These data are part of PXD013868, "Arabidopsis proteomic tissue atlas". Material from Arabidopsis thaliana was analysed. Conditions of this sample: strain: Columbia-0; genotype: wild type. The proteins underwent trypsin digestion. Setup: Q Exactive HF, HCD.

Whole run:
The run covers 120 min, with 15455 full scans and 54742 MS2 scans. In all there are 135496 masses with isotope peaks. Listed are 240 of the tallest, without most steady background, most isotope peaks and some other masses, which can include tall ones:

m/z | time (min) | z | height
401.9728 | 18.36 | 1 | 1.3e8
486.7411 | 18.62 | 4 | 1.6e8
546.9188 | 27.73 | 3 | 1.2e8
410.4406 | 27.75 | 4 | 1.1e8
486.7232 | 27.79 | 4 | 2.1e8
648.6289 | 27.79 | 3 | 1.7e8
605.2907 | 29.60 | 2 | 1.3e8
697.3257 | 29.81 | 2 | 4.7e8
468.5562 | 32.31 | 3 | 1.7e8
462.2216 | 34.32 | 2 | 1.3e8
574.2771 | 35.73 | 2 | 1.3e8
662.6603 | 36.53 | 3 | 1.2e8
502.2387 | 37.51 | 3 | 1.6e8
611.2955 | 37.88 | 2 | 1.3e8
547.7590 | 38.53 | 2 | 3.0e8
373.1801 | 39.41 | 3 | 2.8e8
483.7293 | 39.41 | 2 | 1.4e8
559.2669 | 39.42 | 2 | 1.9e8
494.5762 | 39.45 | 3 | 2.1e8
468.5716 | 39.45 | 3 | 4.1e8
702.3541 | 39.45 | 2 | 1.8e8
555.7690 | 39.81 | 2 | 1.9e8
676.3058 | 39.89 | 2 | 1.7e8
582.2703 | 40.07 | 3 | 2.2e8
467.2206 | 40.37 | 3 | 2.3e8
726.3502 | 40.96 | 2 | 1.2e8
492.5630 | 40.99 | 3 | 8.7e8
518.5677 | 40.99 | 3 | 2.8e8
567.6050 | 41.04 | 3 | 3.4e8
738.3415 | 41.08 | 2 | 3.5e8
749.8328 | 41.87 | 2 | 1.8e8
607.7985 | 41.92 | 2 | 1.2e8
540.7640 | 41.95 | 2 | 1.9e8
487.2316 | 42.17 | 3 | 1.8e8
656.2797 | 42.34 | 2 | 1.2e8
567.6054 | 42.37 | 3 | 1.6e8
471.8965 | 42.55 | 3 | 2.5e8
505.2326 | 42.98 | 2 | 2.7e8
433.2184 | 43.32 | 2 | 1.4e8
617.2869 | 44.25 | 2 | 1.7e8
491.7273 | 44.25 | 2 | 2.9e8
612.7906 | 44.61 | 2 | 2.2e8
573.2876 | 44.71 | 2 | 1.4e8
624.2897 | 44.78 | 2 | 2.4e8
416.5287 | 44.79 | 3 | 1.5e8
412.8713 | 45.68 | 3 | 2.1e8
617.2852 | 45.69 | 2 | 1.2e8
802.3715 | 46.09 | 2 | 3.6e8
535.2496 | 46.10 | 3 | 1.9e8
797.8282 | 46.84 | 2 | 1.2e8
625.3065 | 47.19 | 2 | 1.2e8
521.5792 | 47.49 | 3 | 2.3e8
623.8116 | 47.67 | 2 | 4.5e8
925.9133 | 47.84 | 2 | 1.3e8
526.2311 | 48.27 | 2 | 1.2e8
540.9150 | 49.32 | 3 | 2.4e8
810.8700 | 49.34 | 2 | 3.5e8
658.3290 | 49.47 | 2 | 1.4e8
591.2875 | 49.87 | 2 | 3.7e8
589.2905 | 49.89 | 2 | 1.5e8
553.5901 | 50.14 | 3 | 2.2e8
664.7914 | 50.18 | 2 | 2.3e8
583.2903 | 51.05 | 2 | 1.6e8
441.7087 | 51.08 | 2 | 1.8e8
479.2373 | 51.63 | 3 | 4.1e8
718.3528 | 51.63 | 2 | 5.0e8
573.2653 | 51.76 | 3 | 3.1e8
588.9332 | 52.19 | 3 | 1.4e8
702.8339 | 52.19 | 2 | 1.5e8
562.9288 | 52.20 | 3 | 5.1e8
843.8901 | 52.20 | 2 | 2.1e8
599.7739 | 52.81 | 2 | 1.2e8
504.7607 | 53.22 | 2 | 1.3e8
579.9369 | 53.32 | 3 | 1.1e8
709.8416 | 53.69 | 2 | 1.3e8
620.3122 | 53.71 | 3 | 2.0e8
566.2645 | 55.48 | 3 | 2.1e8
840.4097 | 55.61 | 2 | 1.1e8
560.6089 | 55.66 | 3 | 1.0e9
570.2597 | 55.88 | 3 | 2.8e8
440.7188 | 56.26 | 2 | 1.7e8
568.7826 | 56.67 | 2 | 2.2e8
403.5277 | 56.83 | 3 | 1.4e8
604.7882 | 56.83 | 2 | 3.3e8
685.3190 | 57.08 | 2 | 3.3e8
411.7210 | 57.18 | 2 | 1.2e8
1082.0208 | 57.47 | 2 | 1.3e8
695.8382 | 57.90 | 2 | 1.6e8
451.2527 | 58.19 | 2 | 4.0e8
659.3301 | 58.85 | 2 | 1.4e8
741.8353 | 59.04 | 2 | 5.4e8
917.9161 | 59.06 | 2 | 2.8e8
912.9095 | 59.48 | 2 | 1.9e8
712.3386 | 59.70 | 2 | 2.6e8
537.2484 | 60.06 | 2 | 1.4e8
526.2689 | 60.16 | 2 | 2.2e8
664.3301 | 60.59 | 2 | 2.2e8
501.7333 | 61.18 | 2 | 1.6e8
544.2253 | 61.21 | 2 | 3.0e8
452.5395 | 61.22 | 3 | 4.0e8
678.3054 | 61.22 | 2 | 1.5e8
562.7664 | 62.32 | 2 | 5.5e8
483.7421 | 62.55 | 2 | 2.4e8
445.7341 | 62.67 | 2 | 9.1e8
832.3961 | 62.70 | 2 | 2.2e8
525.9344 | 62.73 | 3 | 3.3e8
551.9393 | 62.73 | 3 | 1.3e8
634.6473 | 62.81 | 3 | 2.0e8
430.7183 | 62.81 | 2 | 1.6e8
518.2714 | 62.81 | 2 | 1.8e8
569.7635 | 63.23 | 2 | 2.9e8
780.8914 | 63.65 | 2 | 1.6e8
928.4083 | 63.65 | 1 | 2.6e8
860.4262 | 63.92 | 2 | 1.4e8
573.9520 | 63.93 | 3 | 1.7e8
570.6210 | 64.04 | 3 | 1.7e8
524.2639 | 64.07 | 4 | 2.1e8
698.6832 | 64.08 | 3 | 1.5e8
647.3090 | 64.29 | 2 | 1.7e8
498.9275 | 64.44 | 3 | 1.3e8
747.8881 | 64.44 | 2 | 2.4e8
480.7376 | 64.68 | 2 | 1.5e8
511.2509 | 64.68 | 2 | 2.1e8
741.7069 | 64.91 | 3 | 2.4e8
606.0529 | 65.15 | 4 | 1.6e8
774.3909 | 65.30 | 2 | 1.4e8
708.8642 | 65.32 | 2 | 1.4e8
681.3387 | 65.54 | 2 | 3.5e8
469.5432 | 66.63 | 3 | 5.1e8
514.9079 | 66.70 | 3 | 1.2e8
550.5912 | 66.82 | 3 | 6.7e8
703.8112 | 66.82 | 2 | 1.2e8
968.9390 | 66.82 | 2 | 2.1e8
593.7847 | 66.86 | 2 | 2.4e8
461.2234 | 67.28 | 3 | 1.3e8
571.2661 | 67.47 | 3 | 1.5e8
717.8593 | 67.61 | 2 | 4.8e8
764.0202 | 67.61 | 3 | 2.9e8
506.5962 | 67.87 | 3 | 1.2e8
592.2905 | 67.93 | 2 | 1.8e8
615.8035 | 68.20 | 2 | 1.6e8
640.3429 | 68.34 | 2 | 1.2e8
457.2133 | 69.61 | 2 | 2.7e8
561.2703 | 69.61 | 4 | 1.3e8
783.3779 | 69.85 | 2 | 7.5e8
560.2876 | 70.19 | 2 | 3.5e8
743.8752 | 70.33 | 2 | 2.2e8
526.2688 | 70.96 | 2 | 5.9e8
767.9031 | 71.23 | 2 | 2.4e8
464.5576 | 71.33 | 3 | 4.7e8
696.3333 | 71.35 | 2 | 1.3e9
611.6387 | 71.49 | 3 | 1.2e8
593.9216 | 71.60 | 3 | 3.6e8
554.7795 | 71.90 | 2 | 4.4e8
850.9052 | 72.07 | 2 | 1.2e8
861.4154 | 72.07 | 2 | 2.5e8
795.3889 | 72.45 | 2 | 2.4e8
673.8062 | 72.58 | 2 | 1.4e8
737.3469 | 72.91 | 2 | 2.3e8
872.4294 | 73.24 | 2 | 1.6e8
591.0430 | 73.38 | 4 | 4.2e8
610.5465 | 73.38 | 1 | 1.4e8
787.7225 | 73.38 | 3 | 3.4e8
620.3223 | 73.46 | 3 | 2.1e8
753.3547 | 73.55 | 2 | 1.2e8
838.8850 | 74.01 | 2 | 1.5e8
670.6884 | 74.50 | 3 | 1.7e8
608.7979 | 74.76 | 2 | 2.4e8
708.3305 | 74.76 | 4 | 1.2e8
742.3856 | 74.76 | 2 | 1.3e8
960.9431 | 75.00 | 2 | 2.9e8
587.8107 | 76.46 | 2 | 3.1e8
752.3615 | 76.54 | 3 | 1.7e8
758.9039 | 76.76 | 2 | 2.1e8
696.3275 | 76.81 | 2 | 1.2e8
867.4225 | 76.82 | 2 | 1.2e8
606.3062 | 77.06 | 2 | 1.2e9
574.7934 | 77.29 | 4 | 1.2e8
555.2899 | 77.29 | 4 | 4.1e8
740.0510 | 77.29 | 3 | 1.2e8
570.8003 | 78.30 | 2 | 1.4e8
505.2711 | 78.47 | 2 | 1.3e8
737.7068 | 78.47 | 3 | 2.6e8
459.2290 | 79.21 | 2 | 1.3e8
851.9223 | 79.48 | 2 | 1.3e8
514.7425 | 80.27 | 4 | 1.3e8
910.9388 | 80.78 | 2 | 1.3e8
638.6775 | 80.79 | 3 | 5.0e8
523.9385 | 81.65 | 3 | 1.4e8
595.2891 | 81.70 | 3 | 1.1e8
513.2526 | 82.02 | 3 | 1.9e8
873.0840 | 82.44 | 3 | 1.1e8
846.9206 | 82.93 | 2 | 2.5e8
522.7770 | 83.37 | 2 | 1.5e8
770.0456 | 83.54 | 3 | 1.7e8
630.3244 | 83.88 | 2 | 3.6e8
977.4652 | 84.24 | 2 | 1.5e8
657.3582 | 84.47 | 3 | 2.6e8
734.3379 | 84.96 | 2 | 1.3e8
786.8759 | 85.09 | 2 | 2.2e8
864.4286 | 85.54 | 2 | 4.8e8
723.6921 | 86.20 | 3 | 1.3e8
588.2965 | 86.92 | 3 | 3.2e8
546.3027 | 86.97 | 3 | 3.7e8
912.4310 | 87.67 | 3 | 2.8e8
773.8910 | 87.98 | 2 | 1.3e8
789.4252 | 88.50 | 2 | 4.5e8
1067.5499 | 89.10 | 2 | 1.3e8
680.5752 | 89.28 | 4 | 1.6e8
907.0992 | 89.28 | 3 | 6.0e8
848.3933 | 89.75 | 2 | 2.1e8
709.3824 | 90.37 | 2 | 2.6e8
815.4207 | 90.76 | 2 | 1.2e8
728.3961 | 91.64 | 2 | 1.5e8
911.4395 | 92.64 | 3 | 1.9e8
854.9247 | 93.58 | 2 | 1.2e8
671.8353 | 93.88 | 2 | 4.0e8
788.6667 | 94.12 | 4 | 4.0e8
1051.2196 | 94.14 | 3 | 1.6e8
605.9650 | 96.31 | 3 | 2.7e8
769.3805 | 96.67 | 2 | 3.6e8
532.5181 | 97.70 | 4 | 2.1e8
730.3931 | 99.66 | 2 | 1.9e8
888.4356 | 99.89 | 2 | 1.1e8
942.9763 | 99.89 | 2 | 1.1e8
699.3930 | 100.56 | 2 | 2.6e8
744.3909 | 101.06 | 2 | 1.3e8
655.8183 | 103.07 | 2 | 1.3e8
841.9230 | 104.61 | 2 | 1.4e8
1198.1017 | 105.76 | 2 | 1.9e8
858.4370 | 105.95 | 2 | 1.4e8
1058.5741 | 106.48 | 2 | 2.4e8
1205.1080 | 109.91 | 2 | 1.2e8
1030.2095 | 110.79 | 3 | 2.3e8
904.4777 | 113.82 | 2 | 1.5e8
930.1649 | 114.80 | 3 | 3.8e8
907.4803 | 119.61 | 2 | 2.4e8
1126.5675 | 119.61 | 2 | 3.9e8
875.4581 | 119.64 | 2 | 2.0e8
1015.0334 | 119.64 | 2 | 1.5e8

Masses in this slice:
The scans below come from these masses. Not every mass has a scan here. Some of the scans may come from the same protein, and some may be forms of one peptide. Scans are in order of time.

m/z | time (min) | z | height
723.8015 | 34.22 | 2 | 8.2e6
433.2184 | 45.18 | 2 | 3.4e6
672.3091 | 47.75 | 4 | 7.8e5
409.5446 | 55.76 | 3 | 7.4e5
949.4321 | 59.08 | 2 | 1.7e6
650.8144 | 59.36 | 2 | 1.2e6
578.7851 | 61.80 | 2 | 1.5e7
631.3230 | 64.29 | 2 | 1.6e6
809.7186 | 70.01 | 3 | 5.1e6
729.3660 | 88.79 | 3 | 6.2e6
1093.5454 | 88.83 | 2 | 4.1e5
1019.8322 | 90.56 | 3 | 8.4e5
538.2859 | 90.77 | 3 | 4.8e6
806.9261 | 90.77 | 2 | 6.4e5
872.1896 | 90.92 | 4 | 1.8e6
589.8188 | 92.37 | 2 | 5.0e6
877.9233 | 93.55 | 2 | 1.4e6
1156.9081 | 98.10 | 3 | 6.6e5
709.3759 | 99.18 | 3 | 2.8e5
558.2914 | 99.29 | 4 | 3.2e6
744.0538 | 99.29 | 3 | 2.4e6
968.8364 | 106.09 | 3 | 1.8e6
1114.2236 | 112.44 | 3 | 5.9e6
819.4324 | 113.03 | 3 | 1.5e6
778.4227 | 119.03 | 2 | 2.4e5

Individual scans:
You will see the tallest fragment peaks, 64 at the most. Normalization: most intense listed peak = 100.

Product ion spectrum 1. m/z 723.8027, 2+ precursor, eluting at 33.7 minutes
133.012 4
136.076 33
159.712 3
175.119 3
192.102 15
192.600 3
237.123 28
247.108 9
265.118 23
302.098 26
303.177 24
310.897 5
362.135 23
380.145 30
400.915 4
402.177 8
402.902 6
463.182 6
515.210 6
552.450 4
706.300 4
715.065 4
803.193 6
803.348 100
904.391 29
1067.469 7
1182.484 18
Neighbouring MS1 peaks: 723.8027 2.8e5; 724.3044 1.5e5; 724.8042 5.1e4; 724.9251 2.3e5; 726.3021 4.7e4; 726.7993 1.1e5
Peptide candidates: {"YTDYTPC[+57.0215]QDQR": "firm"}
From: Probable methyltransferase PMT2 (At1g26850, B9DFI7)
Ions assigned: [(136.076, "imm Y"), (175.119, "y1"), (237.123, "a2"), (247.108, "b2-H2O"), (265.118, "b2"), (303.177, "y2"), (362.135, "b3-H2O"), (380.145, "b3"), (402.177, "y6++"), (706.300, "y5"), (803.348, "y6"), (904.391, "y7"), (1067.469, "y8"), (1182.484, "y9")]

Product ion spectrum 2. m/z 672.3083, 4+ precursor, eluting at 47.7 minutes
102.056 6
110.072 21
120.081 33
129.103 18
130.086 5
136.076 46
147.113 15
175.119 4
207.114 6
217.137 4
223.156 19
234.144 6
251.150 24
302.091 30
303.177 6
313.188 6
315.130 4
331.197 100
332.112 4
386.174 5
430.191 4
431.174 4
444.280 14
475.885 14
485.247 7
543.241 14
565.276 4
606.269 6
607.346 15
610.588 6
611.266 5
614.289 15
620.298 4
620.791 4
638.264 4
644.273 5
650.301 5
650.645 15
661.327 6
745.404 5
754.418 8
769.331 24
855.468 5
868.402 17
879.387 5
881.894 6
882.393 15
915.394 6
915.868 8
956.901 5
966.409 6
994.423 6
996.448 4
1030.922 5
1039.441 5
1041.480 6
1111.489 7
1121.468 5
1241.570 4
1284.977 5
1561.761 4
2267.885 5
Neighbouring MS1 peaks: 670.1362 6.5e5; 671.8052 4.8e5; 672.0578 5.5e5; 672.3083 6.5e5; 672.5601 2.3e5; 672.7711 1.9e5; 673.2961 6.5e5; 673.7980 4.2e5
Peptide candidates: {"RGGDVESGKSEHADSDSDTFYIPSK with an M+2 precursor": "firm"}
From: Calcium-transporting ATPase 8, plasma membrane-type (ACA8, Q9LF79)
Ions assigned: [(102.056, "imm E"), (110.072, "imm H"), (120.081, "imm F"), (129.103, "y1-H2O"), (130.086, "y1-NH3"), (136.076, "imm Y"), (147.113, "y1"), (234.144, "y2"), (313.188, "y3-H2O"), (331.197, "y3"), (386.174, "b4"), (444.280, "y4"), (475.885, "b14+++"), (485.247, "b5"), (543.241, "b16+++"), (607.346, "y5"), (610.588, "b18+++"), (614.289, "b6"), (620.298, "b12++"), (644.273, "b19+++"), (754.418, "y6"), (855.468, "y7"), (915.394, "b18++"), (956.901, "b19-H2O++"), (1030.922, "b20-NH3++"), (1039.441, "b20++"), (1241.570, "y11-H2O")]

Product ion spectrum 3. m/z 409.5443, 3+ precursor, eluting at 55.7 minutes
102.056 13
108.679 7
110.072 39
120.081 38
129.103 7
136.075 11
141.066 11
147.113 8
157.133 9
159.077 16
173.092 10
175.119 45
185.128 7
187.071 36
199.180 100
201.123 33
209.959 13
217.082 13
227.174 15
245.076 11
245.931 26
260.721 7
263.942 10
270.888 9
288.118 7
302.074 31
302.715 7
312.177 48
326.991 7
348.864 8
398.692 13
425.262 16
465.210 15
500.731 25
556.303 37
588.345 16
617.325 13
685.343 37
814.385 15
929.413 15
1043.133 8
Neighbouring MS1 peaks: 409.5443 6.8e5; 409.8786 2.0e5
Peptide candidates: {"LLADEEMLHR": "firm"}
From: Putative methylesterase 14, chloroplastic (MES14, Q9FVW3)
Ions assigned: [(102.056, "imm E"), (110.072, "imm H"), (157.133, "internal LA-CO"), (159.077, "internal AD-CO"), (175.119, "y1"), (185.128, "internal LA"), (187.071, "internal AD"), (199.180, "a2"), (217.082, "internal DE-CO"), (227.174, "b2"), (245.076, "internal DE"), (312.177, "y2"), (398.692, "y6-H2O++"), (425.262, "y3"), (465.210, "y7++"), (500.731, "y8++"), (556.303, "y4"), (685.343, "y5"), (814.385, "y6"), (929.413, "y7")]

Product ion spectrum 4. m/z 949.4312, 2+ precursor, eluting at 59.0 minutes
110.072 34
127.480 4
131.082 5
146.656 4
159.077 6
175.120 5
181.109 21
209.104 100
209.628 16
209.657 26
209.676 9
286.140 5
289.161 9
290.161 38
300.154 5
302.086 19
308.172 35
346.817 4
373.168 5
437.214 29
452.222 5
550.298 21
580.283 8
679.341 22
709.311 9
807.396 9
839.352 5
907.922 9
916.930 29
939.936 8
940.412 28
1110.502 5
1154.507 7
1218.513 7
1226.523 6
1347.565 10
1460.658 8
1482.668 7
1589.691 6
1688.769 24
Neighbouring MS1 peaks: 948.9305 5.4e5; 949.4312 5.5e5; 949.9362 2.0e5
Peptide candidates: {"HAVELEQSFM[+15.9949]EGAYNR with an M+1 precursor": "firm"}
From: 26S proteasome non-ATPase regulatory subunit 8 homolog A (RPN12A, Q9SGW3) (or a close relative)
Ions assigned: [(110.072, "imm H"), (175.120, "y1"), (181.109, "a2"), (209.104, "b2"), (289.161, "y2"), (290.161, "b3-H2O"), (300.154, "internal AVE"), (308.172, "b3"), (437.214, "b4"), (452.222, "y3"), (550.298, "b5"), (580.283, "y5"), (679.341, "b6"), (807.396, "b7"), (916.930, "precursor-CH4SO++"), (939.936, "precursor-H2O++"), (940.412, "precursor-NH3++"), (1218.513, "y10"), (1347.565, "y11"), (1460.658, "y12"), (1589.691, "y13"), (1688.769, "y14")]

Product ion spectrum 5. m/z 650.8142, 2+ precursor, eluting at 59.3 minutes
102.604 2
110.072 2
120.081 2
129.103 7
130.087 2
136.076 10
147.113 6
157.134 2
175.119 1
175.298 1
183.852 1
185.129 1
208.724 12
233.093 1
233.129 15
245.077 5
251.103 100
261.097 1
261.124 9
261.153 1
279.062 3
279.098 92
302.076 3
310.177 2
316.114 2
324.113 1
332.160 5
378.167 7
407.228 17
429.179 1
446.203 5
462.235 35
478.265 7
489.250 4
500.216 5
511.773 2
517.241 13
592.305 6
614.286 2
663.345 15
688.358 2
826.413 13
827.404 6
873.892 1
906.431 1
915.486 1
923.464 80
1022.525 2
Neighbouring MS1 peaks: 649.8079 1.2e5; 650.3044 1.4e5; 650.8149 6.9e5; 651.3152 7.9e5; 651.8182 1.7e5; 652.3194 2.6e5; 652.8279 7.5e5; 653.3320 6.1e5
Peptide candidates: {"DYVPYANAPYK": "firm"}
From: Probable methyltransferase PMT2 (At1g26850, B9DFI7)
Ions assigned: [(129.103, "y1-H2O"), (130.087, "y1-NH3"), (136.076, "imm Y"), (147.113, "y1"), (233.129, "internal PY-CO"), (251.103, "a2"), (261.124, "internal PY"), (279.098, "b2"), (310.177, "y2"), (332.160, "internal PYA"), (378.167, "b3"), (407.228, "y3"), (446.203, "internal PYAN"), (462.235, "y8++"), (478.265, "y4"), (511.773, "y9++"), (517.241, "internal PYANA"), (592.305, "y5"), (663.345, "y6"), (826.413, "y7"), (906.431, "y8-NH3"), (923.464, "y8"), (1022.525, "y9")]

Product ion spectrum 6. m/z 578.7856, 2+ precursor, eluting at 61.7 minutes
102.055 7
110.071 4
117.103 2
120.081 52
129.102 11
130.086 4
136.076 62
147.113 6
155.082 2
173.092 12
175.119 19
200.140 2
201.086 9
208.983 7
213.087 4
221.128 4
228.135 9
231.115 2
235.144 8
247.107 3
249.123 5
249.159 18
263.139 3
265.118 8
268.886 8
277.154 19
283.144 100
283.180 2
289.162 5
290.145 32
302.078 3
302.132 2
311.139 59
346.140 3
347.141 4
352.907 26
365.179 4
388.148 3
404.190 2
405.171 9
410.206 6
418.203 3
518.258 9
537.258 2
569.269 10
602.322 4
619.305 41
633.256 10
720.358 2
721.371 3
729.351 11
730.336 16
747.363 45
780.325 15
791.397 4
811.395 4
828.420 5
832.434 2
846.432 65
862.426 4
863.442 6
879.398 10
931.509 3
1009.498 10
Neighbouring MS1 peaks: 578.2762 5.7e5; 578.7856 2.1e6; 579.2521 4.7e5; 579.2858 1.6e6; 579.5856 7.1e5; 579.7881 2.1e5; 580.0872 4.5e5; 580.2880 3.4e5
Peptide candidates: {"FYVQTLDDR": "firm"}
From: Putative methylesterase 14, chloroplastic (MES14, Q9FVW3)
Ions assigned: [(120.081, "imm F"), (136.076, "imm Y"), (175.119, "y1"), (200.140, "internal VQ-CO"), (228.135, "internal VQ"), (235.144, "internal YV-CO"), (263.139, "internal YV"), (283.144, "a2"), (290.145, "y2"), (311.139, "b2"), (365.179, "y6-H2O++"), (388.148, "y3-NH3"), (405.171, "y3"), (410.206, "b3"), (518.258, "y4"), (619.305, "y5"), (729.351, "y6-H2O"), (730.336, "y6-NH3"), (747.363, "y6"), (828.420, "y7-H2O"), (846.432, "y7"), (1009.498, "y8")]

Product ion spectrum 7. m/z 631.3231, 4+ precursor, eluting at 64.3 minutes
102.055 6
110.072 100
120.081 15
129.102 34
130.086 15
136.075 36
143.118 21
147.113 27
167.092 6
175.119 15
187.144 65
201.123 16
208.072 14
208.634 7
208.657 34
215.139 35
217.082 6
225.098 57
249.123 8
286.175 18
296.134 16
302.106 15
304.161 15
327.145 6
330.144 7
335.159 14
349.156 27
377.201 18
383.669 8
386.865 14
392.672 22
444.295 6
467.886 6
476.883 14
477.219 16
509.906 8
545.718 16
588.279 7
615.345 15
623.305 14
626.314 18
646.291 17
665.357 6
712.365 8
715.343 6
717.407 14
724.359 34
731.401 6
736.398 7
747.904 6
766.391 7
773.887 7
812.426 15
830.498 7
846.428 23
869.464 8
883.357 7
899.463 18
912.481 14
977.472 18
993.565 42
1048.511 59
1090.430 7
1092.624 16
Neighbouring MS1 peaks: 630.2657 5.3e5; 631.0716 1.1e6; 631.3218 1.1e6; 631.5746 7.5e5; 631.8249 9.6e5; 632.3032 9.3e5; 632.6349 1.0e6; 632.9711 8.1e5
Peptide candidates: none found
Part of the spectrum fits: SHAYTHSLEAGHHVYINLLTEK (4+, m/z 630.82): y1 147.113, b2 225.098, b3 296.134, y3 377.201, y7 830.498, y8 993.565, y9 1092.624

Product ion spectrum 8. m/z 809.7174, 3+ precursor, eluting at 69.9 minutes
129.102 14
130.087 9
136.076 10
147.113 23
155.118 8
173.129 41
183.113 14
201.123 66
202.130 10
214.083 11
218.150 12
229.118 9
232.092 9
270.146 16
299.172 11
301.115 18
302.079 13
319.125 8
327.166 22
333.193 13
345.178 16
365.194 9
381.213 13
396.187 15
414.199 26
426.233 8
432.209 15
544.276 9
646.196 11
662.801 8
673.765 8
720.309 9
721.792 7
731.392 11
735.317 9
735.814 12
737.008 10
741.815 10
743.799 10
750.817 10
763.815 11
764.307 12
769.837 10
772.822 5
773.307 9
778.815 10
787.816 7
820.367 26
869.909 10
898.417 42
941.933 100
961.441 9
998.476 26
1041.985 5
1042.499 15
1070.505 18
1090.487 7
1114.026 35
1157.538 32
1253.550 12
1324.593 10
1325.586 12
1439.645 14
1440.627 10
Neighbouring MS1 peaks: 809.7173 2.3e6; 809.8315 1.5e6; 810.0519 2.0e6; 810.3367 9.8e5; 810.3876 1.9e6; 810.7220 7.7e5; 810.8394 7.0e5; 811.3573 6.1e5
Peptide candidates: {"ISSGSISGVTVDAYEDDNRQWK": "firm"}
From: Probable methyltransferase PMT2 (At1g26850, B9DFI7)
Ions assigned: [(129.102, "y1-H2O"), (130.087, "y1-NH3"), (136.076, "imm Y"), (147.113, "y1"), (173.129, "a2"), (183.113, "b2-H2O"), (201.123, "b2"), (214.083, "internal SSG-H2O"), (232.092, "internal SSG"), (270.146, "b3-H2O"), (319.125, "internal SSGS"), (327.166, "b4-H2O"), (333.193, "y2"), (345.178, "b4"), (414.199, "b5-H2O"), (432.209, "b5"), (662.801, "y10++"), (720.309, "y11++"), (731.392, "y5"), (769.837, "y12++"), (820.367, "y13++"), (869.909, "y14++"), (898.417, "y15++"), (941.933, "y16++"), (961.441, "y7"), (998.476, "y17++"), (1041.985, "y18++"), (1070.505, "y19++"), (1090.487, "y8"), (1114.026, "y20++"), (1157.538, "y21++"), (1253.550, "y9"), (1324.593, "y10"), (1325.586, "y10 isotope"), (1439.645, "y11")]

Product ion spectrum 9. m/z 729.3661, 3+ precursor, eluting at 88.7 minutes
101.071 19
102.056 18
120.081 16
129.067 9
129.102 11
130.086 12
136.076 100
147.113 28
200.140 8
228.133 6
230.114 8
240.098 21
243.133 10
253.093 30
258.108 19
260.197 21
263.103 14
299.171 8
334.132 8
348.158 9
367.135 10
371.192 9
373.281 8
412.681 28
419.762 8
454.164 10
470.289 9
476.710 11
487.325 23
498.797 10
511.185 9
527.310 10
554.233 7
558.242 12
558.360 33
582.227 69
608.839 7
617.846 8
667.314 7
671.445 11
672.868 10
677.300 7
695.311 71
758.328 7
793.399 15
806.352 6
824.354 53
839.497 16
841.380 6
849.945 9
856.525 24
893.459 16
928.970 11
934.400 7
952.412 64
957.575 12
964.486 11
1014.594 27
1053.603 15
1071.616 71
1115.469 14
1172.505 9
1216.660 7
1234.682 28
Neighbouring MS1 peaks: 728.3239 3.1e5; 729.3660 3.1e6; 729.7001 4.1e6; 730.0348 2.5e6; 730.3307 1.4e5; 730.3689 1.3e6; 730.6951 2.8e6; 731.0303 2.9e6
Peptide candidates: {"DHNSGALEQYGGTQGLANLLK": "firm"}
From: Calcium-transporting ATPase 8, plasma membrane-type (ACA8, Q9LF79)
Ions assigned: [(101.071, "imm Q"), (102.056, "imm E"), (129.067, "internal GA"), (129.102, "y1-H2O"), (130.086, "y1-NH3"), (136.076, "imm Y"), (147.113, "y1"), (200.140, "internal NL-CO"), (228.133, "internal NL"), (230.114, "internal TQ"), (240.098, "internal EQ-H2O"), (243.133, "internal LE"), (253.093, "b2"), (258.108, "internal EQ"), (260.197, "y2"), (299.171, "internal QGL"), (348.158, "b7++"), (367.135, "b3"), (371.192, "internal LEQ"), (373.281, "y3"), (412.681, "b8++"), (454.164, "b4"), (476.710, "b9++"), (487.325, "y4"), (498.797, "y10-H2O++"), (511.185, "b5"), (527.310, "y11-H2O++"), (554.233, "a6"), (558.242, "b10++"), (558.360, "y5"), (582.227, "b6"), (608.839, "y12-H2O++"), (617.846, "y12++"), (667.314, "a7"), (671.445, "y6"), (672.868, "y13-H2O++"), (677.300, "b7-H2O"), (695.311, "b7"), (758.328, "b15++"), (824.354, "b8"), (839.497, "y8-NH3"), (841.380, "b17-H2O++"), (856.525, "y8"), (934.400, "b9-H2O"), (952.412, "b9"), (957.575, "y9"), (1014.594, "y10"), (1053.603, "y11-H2O"), (1071.616, "y11"), (1115.469, "b10"), (1172.505, "b11"), (1216.660, "y12-H2O"), (1234.682, "y12")]

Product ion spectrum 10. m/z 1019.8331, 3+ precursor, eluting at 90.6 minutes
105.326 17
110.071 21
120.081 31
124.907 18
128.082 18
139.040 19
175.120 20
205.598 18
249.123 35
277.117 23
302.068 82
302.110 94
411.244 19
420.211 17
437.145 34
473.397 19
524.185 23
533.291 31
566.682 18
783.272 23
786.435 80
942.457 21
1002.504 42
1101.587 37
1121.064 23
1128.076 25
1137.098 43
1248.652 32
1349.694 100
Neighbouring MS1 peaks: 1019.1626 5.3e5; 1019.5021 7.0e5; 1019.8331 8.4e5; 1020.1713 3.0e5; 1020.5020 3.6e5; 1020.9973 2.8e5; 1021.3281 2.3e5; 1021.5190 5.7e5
Peptide candidates: {"FEC[+57.0215]SQMPHPLLEHVTFVDTPGVLSGEK with an M+3 precursor": "good"}
From: EH domain-containing protein 1 (EHD1, Q94CF0)
Ions assigned: [(110.071, "imm H"), (120.081, "imm F"), (249.123, "a2"), (277.117, "b2"), (420.211, "y4"), (437.145, "b3"), (524.185, "b4"), (533.291, "y5"), (783.272, "b6"), (786.435, "y8"), (1002.504, "y10"), (1101.587, "y11"), (1128.076, "y21-NH3++"), (1248.652, "y12"), (1349.694, "y13")]

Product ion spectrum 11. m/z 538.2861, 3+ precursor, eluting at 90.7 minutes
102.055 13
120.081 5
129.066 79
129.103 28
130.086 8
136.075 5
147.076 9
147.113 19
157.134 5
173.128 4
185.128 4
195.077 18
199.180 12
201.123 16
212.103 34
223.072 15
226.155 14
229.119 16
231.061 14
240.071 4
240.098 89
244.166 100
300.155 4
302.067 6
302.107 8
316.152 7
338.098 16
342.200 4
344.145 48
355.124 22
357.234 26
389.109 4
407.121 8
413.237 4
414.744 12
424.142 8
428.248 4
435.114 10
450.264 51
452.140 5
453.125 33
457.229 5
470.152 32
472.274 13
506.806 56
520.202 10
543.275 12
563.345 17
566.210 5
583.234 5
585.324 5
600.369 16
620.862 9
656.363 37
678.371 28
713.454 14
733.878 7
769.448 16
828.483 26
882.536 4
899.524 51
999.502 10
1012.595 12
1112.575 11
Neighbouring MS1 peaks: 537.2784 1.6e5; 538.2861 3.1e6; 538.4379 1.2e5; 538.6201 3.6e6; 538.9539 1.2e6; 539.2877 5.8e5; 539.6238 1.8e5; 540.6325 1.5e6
Peptide candidates: {"EQDDLLADLKDIPK": "firm"}
From: EH domain-containing protein 1 (EHD1, Q94CF0)
Ions assigned: [(102.055, "a1"), (129.103, "y1-H2O"), (130.086, "y1-NH3"), (147.113, "y1"), (157.134, "internal LA-CO"), (185.128, "internal LA"), (201.123, "internal DL-CO"), (226.155, "y2-H2O"), (229.119, "internal DL"), (231.061, "internal DD"), (240.098, "b2-H2O"), (244.166, "y2"), (300.155, "internal LAD"), (342.200, "internal DLL"), (344.145, "internal DDL"), (355.124, "b3-H2O"), (357.234, "y6++"), (413.237, "internal DLLA"), (414.744, "y7++"), (428.248, "internal ADLK"), (450.264, "y8++"), (457.229, "internal DDLL"), (470.152, "b4-H2O"), (472.274, "y4"), (506.806, "y9++"), (563.345, "y10++"), (583.234, "b5-H2O"), (600.369, "y5"), (620.862, "y11++"), (678.371, "y12++"), (713.454, "y6"), (733.878, "b13++"), (828.483, "y7"), (899.524, "y8"), (1012.595, "y9")]

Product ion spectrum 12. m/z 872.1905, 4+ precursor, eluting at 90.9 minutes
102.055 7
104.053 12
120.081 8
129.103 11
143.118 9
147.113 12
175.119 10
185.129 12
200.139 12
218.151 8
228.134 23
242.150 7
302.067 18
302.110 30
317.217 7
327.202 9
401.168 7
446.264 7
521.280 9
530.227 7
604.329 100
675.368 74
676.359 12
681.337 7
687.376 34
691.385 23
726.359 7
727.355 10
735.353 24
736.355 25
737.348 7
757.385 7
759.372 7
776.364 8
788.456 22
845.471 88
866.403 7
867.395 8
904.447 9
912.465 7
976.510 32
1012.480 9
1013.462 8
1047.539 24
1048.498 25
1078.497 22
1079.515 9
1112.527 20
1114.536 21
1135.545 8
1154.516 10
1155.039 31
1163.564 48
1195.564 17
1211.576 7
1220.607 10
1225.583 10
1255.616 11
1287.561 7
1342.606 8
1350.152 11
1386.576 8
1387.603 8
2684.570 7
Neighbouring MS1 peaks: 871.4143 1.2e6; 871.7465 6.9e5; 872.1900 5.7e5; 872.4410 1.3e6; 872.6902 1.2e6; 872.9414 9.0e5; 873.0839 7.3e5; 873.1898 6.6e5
Peptide candidates: {"QGHVVAVTGDGTNDAPALHEADIGLAMGIAGTEVAK": "good"}
From: Calcium-transporting ATPase 8, plasma membrane-type (ACA8, Q9LF79)
Ions assigned: [(102.055, "imm E"), (104.053, "imm M"), (129.103, "y1-H2O"), (147.113, "y1"), (185.129, "internal AL"), (200.139, "y2-H2O"), (218.151, "y2"), (242.150, "internal GLA"), (317.217, "y3"), (446.264, "y4"), (521.280, "b5"), (604.329, "y6"), (675.368, "y7"), (691.385, "b7"), (788.456, "y8"), (845.471, "y9"), (976.510, "y10"), (1012.480, "b21-NH3++"), (1047.539, "y11"), (1078.497, "b22++"), (1155.039, "b24-NH3++"), (1163.564, "b24++"), (1211.576, "b25-NH3++"), (1255.616, "b26++")]

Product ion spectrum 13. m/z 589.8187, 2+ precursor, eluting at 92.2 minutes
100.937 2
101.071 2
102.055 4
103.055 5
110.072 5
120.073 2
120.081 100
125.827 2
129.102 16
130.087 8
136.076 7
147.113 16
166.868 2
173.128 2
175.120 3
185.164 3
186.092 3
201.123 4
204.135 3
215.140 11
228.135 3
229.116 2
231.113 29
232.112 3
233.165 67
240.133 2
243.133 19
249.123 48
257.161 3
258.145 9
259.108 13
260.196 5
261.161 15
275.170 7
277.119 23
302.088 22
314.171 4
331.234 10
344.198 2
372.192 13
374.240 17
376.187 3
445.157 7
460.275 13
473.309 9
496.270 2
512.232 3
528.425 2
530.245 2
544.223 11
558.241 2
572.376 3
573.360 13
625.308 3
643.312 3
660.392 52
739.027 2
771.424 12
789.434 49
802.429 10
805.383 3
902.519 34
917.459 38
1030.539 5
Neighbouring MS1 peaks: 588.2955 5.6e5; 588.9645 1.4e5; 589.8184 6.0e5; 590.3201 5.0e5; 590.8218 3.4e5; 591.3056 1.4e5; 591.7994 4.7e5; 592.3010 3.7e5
Peptide candidates: {"EFLESLEALK": "firm"}
From: hypothetical protein (At2g41650, A0A178W2G6)
Ions assigned: [(102.055, "a1"), (120.081, "imm F"), (129.102, "y1-H2O"), (130.087, "y1-NH3"), (147.113, "y1"), (173.128, "internal SL-CO"), (201.123, "internal SL"), (215.140, "internal LE-CO"), (233.165, "internal FL-CO"), (243.133, "internal LE"), (249.123, "a2"), (259.108, "b2-H2O"), (260.196, "y2"), (261.161, "internal FL"), (277.119, "b2"), (314.171, "internal LEA"), (331.234, "y3"), (372.192, "b3-H2O"), (460.275, "y4"), (573.360, "y5"), (660.392, "y6"), (771.424, "y7-H2O"), (789.434, "y7"), (902.519, "y8")]

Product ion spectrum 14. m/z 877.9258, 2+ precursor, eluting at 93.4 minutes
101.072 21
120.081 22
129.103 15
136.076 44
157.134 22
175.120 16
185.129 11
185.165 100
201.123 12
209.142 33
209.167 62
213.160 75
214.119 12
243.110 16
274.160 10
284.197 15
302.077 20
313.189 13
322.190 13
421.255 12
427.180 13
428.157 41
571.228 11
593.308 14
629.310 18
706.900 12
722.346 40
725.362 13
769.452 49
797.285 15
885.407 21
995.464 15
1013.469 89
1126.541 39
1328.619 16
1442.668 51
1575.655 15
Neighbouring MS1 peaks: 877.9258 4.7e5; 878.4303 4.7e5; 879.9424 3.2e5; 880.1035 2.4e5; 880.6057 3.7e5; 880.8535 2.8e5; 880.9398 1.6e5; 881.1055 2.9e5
Peptide candidates: {"AIQNW[+15.9949]IQYEGDVFR": "good"}
From: Probable methyltransferase PMT2 (At1g26850, B9DFI7)
Ions assigned: [(101.072, "imm Q"), (120.081, "imm F"), (136.076, "imm Y"), (157.134, "a2"), (175.120, "y1"), (185.129, "b2"), (243.110, "internal QN"), (313.189, "b3"), (322.190, "y2"), (421.255, "y3"), (593.308, "y5"), (629.310, "b5"), (722.346, "y6"), (725.362, "b6-NH3"), (885.407, "y7"), (995.464, "y8-H2O"), (1013.469, "y8"), (1126.541, "y9"), (1328.619, "y10"), (1442.668, "y11")]

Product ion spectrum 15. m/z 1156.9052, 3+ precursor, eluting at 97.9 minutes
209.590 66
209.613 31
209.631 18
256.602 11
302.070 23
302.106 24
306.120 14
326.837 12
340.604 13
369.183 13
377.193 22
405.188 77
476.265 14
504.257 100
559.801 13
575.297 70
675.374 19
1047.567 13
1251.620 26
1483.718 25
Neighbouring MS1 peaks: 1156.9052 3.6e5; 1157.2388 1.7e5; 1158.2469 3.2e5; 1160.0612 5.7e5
Peptide candidates: {"[-17.0265]-QGHVVAVTGDGTNDAPALHEADIGLAMGIAGTEVAK": "tentative"}
From: Calcium-transporting ATPase 8, plasma membrane-type (ACA8, Q9LF79), if the peptide is right
Ions assigned: [(306.120, "b3"), (377.193, "a4"), (405.188, "b4"), (476.265, "a5"), (504.257, "b5"), (575.297, "b6"), (675.374, "y7"), (1047.567, "y11")]

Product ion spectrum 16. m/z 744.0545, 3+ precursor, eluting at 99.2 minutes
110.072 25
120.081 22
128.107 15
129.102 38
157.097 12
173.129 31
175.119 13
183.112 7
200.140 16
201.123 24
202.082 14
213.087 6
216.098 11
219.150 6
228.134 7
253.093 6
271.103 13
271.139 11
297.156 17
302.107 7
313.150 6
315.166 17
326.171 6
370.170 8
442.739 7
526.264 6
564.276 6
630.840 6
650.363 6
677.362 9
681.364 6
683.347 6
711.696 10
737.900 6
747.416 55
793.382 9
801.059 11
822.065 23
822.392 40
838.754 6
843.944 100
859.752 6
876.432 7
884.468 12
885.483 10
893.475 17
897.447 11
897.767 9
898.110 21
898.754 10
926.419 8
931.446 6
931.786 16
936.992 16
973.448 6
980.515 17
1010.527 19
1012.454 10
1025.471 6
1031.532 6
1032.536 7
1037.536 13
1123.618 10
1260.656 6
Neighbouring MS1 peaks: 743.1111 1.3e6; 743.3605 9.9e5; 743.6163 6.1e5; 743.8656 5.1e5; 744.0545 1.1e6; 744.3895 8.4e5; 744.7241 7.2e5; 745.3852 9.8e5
Peptide candidates: {"GVNSSVPDITHIIVDEIHER": "firm"}
From: DExH-box ATP-dependent RNA helicase DExH2 (NIH, F4IDQ6)
Ions assigned: [(110.072, "imm H"), (129.102, "a2"), (157.097, "b2"), (175.119, "y1"), (271.139, "b3"), (326.171, "internal PDI"), (526.264, "b6-H2O"), (564.276, "internal PDITH"), (630.840, "y10++"), (677.362, "internal PDITHI"), (681.364, "y11++"), (683.347, "y5"), (737.900, "y12++"), (843.944, "y14++"), (884.468, "y15-H2O++"), (893.475, "y15++"), (897.447, "y7"), (936.992, "y16++"), (980.515, "y17++"), (1010.527, "y8"), (1037.536, "y18++"), (1123.618, "y9"), (1260.656, "y10")]

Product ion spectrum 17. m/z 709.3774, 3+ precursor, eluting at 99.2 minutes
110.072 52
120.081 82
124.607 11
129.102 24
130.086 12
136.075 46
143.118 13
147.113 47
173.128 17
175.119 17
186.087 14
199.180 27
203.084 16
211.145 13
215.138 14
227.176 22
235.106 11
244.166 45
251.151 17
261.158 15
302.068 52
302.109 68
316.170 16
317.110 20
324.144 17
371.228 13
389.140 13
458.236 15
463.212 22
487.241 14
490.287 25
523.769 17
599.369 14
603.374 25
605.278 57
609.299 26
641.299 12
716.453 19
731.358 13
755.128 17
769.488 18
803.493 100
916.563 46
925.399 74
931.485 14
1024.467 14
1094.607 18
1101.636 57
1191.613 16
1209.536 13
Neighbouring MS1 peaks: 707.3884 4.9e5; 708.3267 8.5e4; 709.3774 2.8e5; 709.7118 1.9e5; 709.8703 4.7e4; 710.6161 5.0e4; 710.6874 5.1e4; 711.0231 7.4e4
Peptide candidates: {"HLETQSNDVNALSLLTEIK with an M+1 precursor": "firm"}
From: Uncharacterized protein (At3g09490, A0A384LN57)
Ions assigned: [(110.072, "imm H"), (129.102, "y1-H2O"), (130.086, "y1-NH3"), (147.113, "y1"), (186.087, "internal NA"), (199.180, "internal LL-CO"), (215.138, "internal LT"), (227.176, "internal LL"), (251.151, "b2"), (317.110, "internal SND"), (371.228, "y3-H2O"), (463.212, "b8++"), (490.287, "y4"), (603.374, "y5"), (605.278, "b11++"), (609.299, "b5"), (716.453, "y6"), (803.493, "y7"), (916.563, "y8"), (925.399, "b8"), (1024.467, "b9"), (1101.636, "y10"), (1209.536, "b11")]

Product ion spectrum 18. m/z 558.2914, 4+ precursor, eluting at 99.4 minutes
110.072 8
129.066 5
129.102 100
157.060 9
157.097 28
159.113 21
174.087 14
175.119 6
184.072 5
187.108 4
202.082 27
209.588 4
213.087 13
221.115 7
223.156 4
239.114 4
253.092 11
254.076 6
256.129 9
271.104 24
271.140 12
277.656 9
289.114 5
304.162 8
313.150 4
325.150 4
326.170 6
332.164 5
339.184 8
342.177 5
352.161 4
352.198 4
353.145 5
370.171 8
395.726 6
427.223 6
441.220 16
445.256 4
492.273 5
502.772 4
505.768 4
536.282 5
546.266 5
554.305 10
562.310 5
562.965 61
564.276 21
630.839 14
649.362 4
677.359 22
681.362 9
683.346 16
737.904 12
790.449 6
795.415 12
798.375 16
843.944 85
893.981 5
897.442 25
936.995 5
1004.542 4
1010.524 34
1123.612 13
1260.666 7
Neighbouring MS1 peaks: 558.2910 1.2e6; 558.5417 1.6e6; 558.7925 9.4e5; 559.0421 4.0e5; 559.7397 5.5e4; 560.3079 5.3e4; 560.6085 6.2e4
The same neutral mass as scan 16, at another charge and at about the same time. The peaks in common include scan 16's y8, y9, y10, y10++, y11++, y12++, y14++ and y16++.
Peptide candidates: {"GVNSSVPDITHIIVDEIHER": "firm"}
From: DExH-box ATP-dependent RNA helicase DExH2 (NIH, F4IDQ6)
Ions assigned: [(110.072, "imm H"), (129.102, "a2"), (157.097, "b2"), (159.113, "internal SV-CO"), (174.087, "internal NS-CO"), (175.119, "y1"), (184.072, "internal NS-H2O"), (187.108, "internal SV"), (202.082, "internal NS"), (213.087, "internal PD"), (221.115, "y3++"), (239.114, "internal TH"), (271.104, "internal NSS-H2O"), (271.140, "b3"), (277.656, "y4++"), (289.114, "internal NSS"), (304.162, "y2"), (326.170, "internal PDI"), (342.177, "y5++"), (352.198, "internal ITH"), (441.220, "y3"), (492.273, "y12+++"), (505.768, "y8++"), (554.305, "y4"), (562.310, "y9++"), (562.965, "y14+++"), (564.276, "internal PDITH"), (630.839, "y10++"), (677.359, "internal PDITHI"), (681.362, "y11++"), (683.346, "y5"), (737.904, "y12++"), (795.415, "y13++"), (798.375, "y6"), (843.944, "y14++"), (897.442, "y7"), (936.995, "y16++"), (1010.524, "y8"), (1123.612, "y9"), (1260.666, "y10")]

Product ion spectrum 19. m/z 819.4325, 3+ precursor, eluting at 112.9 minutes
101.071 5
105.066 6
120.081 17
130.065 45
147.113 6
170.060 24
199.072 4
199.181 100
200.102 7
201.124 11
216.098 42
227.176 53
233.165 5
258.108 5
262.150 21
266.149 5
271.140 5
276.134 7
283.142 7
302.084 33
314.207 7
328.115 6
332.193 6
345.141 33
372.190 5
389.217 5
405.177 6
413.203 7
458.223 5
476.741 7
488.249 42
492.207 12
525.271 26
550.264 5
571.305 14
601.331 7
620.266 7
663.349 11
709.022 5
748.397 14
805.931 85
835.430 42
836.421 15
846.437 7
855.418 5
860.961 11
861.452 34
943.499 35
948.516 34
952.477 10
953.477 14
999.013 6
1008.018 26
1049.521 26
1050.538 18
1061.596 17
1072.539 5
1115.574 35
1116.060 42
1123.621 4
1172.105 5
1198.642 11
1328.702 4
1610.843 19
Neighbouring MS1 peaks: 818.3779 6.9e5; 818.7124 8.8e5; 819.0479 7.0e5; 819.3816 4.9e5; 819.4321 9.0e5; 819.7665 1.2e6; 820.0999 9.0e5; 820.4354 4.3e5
Peptide candidates: {"LLSQEFQPSVEHLISFLPESR": "firm"}
From: DEAD-box ATP-dependent RNA helicase 8 (RH8, Q8RXK6)
Ions assigned: [(101.071, "imm Q"), (120.081, "imm F"), (199.181, "a2"), (201.124, "internal LS"), (216.098, "internal SQ"), (227.176, "b2"), (258.108, "internal QE"), (262.150, "y2"), (276.134, "internal FQ"), (314.207, "b3"), (345.141, "internal SQE"), (405.177, "internal QEF"), (413.203, "internal PSVE"), (458.223, "internal LSQE"), (488.249, "y4"), (492.207, "internal SQEF"), (550.264, "internal PSVEH"), (571.305, "b5"), (601.331, "y5"), (663.349, "internal PSVEHL"), (748.397, "y6"), (805.931, "y14++"), (835.430, "y7"), (846.437, "b7"), (860.961, "y15-H2O++"), (861.452, "y15-NH3++"), (943.499, "b8"), (948.516, "y8"), (999.013, "y17-H2O++"), (1008.018, "y17++"), (1061.596, "y9"), (1115.574, "y19++"), (1172.105, "y20++"), (1198.642, "y10"), (1610.843, "y14")]

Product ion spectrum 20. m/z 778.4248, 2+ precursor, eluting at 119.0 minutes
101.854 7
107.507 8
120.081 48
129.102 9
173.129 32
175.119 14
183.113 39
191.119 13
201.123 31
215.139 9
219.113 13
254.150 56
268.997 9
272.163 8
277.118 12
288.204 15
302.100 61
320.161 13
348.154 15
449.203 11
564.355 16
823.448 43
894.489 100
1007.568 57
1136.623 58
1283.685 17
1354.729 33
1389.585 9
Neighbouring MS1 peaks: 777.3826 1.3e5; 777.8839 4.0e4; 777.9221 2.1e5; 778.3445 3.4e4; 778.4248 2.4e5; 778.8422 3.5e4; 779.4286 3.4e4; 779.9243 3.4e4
Peptide candidates: {"VTAFEIAQMYILR with an M+1 precursor": "firm"}
From: DExH-box ATP-dependent RNA helicase DExH2 (NIH, F4IDQ6)
Ions assigned: [(120.081, "imm F"), (173.129, "a2"), (175.119, "y1"), (183.113, "b2-H2O"), (191.119, "internal AF-CO"), (201.123, "b2"), (219.113, "internal AF"), (254.150, "b3-H2O"), (272.163, "b3"), (277.118, "internal FE"), (288.204, "y2"), (320.161, "internal TAF"), (348.154, "internal AFE"), (449.203, "internal TAFE"), (564.355, "y4"), (823.448, "y6"), (894.489, "y7"), (1007.568, "y8"), (1136.623, "y9"), (1283.685, "y10"), (1354.729, "y11")]

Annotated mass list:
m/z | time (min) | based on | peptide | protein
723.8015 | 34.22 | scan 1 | YTDYTPC[+57.0215]QDQR | At1g26850
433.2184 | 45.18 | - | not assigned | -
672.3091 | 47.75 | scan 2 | RGGDVESGKSEHADSDSDTFYIPSK with an M+2 precursor | ACA8
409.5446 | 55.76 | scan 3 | LLADEEMLHR | MES14
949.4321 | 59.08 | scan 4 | HAVELEQSFM[+15.9949]EGAYNR with an M+1 precursor | RPN12A (or a close relative)
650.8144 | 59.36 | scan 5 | DYVPYANAPYK | At1g26850
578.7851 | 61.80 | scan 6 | FYVQTLDDR | MES14
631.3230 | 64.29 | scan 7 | not assigned | -
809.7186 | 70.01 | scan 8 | ISSGSISGVTVDAYEDDNRQWK | At1g26850
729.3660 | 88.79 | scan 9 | DHNSGALEQYGGTQGLANLLK | ACA8
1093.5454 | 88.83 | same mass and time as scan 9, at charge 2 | DHNSGALEQYGGTQGLANLLK | ACA8
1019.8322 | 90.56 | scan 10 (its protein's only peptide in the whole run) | FEC[+57.0215]SQMPHPLLEHVTFVDTPGVLSGEK with an M+3 precursor | EHD1 (rests on one peptide)
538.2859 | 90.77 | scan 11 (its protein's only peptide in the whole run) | EQDDLLADLKDIPK | EHD1 (rests on one peptide)
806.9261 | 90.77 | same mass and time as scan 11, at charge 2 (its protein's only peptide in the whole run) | EQDDLLADLKDIPK | EHD1 (rests on one peptide)
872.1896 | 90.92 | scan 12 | QGHVVAVTGDGTNDAPALHEADIGLAMGIAGTEVAK | ACA8
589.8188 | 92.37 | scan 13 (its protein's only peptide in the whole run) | EFLESLEALK | hypothetical protein (A0A178W2G6) (rests on one peptide)
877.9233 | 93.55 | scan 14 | AIQNW[+15.9949]IQYEGDVFR | At1g26850
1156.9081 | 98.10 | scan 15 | [-17.0265]-QGHVVAVTGDGTNDAPALHEADIGLAMGIAGTEVAK (uncertain) | ACA8, if the peptide is right
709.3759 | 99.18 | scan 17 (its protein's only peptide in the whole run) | HLETQSNDVNALSLLTEIK with an M+1 precursor | Uncharacterized protein (A0A384LN57) (rests on one peptide)
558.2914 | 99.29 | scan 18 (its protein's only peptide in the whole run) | GVNSSVPDITHIIVDEIHER | NIH (rests on one peptide)
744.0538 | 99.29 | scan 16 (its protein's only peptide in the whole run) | GVNSSVPDITHIIVDEIHER | NIH (rests on one peptide)
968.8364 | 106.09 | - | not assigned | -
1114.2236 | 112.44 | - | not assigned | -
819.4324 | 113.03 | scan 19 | LLSQEFQPSVEHLISFLPESR | RH8
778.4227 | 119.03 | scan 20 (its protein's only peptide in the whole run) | VTAFEIAQMYILR with an M+1 precursor | NIH (rests on one peptide)

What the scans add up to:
- Scans 1, 5, 8 and 14: 4 peptides of Probable methyltransferase PMT2 (At1g26850, B9DFI7). These scans cover residues 93-103, 148-158, 165-178 and 425-446 of its 616 residues.
- Scans 2, 9 and 12: 3 peptides of Calcium-transporting ATPase 8, plasma membrane-type (ACA8, Q9LF79). These scans cover residues 13-37, 127-147 and 776-811 of its 1074 residues. Scan 15 may belong here too.
- Scans 3 and 6: 2 peptides of Putative methylesterase 14, chloroplastic (MES14, Q9FVW3). These scans cover residues 33-42 and 292-300 of its 348 residues.
- Scans 10 and 11: 2 peptides of EH domain-containing protein 1 (EHD1, Q94CF0). These scans cover residues 275-301 and 417-430 of its 545 residues.
- Scans 16, 18 and 20: 2 peptides of DExH-box ATP-dependent RNA helicase DExH2 (NIH, F4IDQ6). These scans cover residues 329-348 and 1068-1080 of its 1576 residues.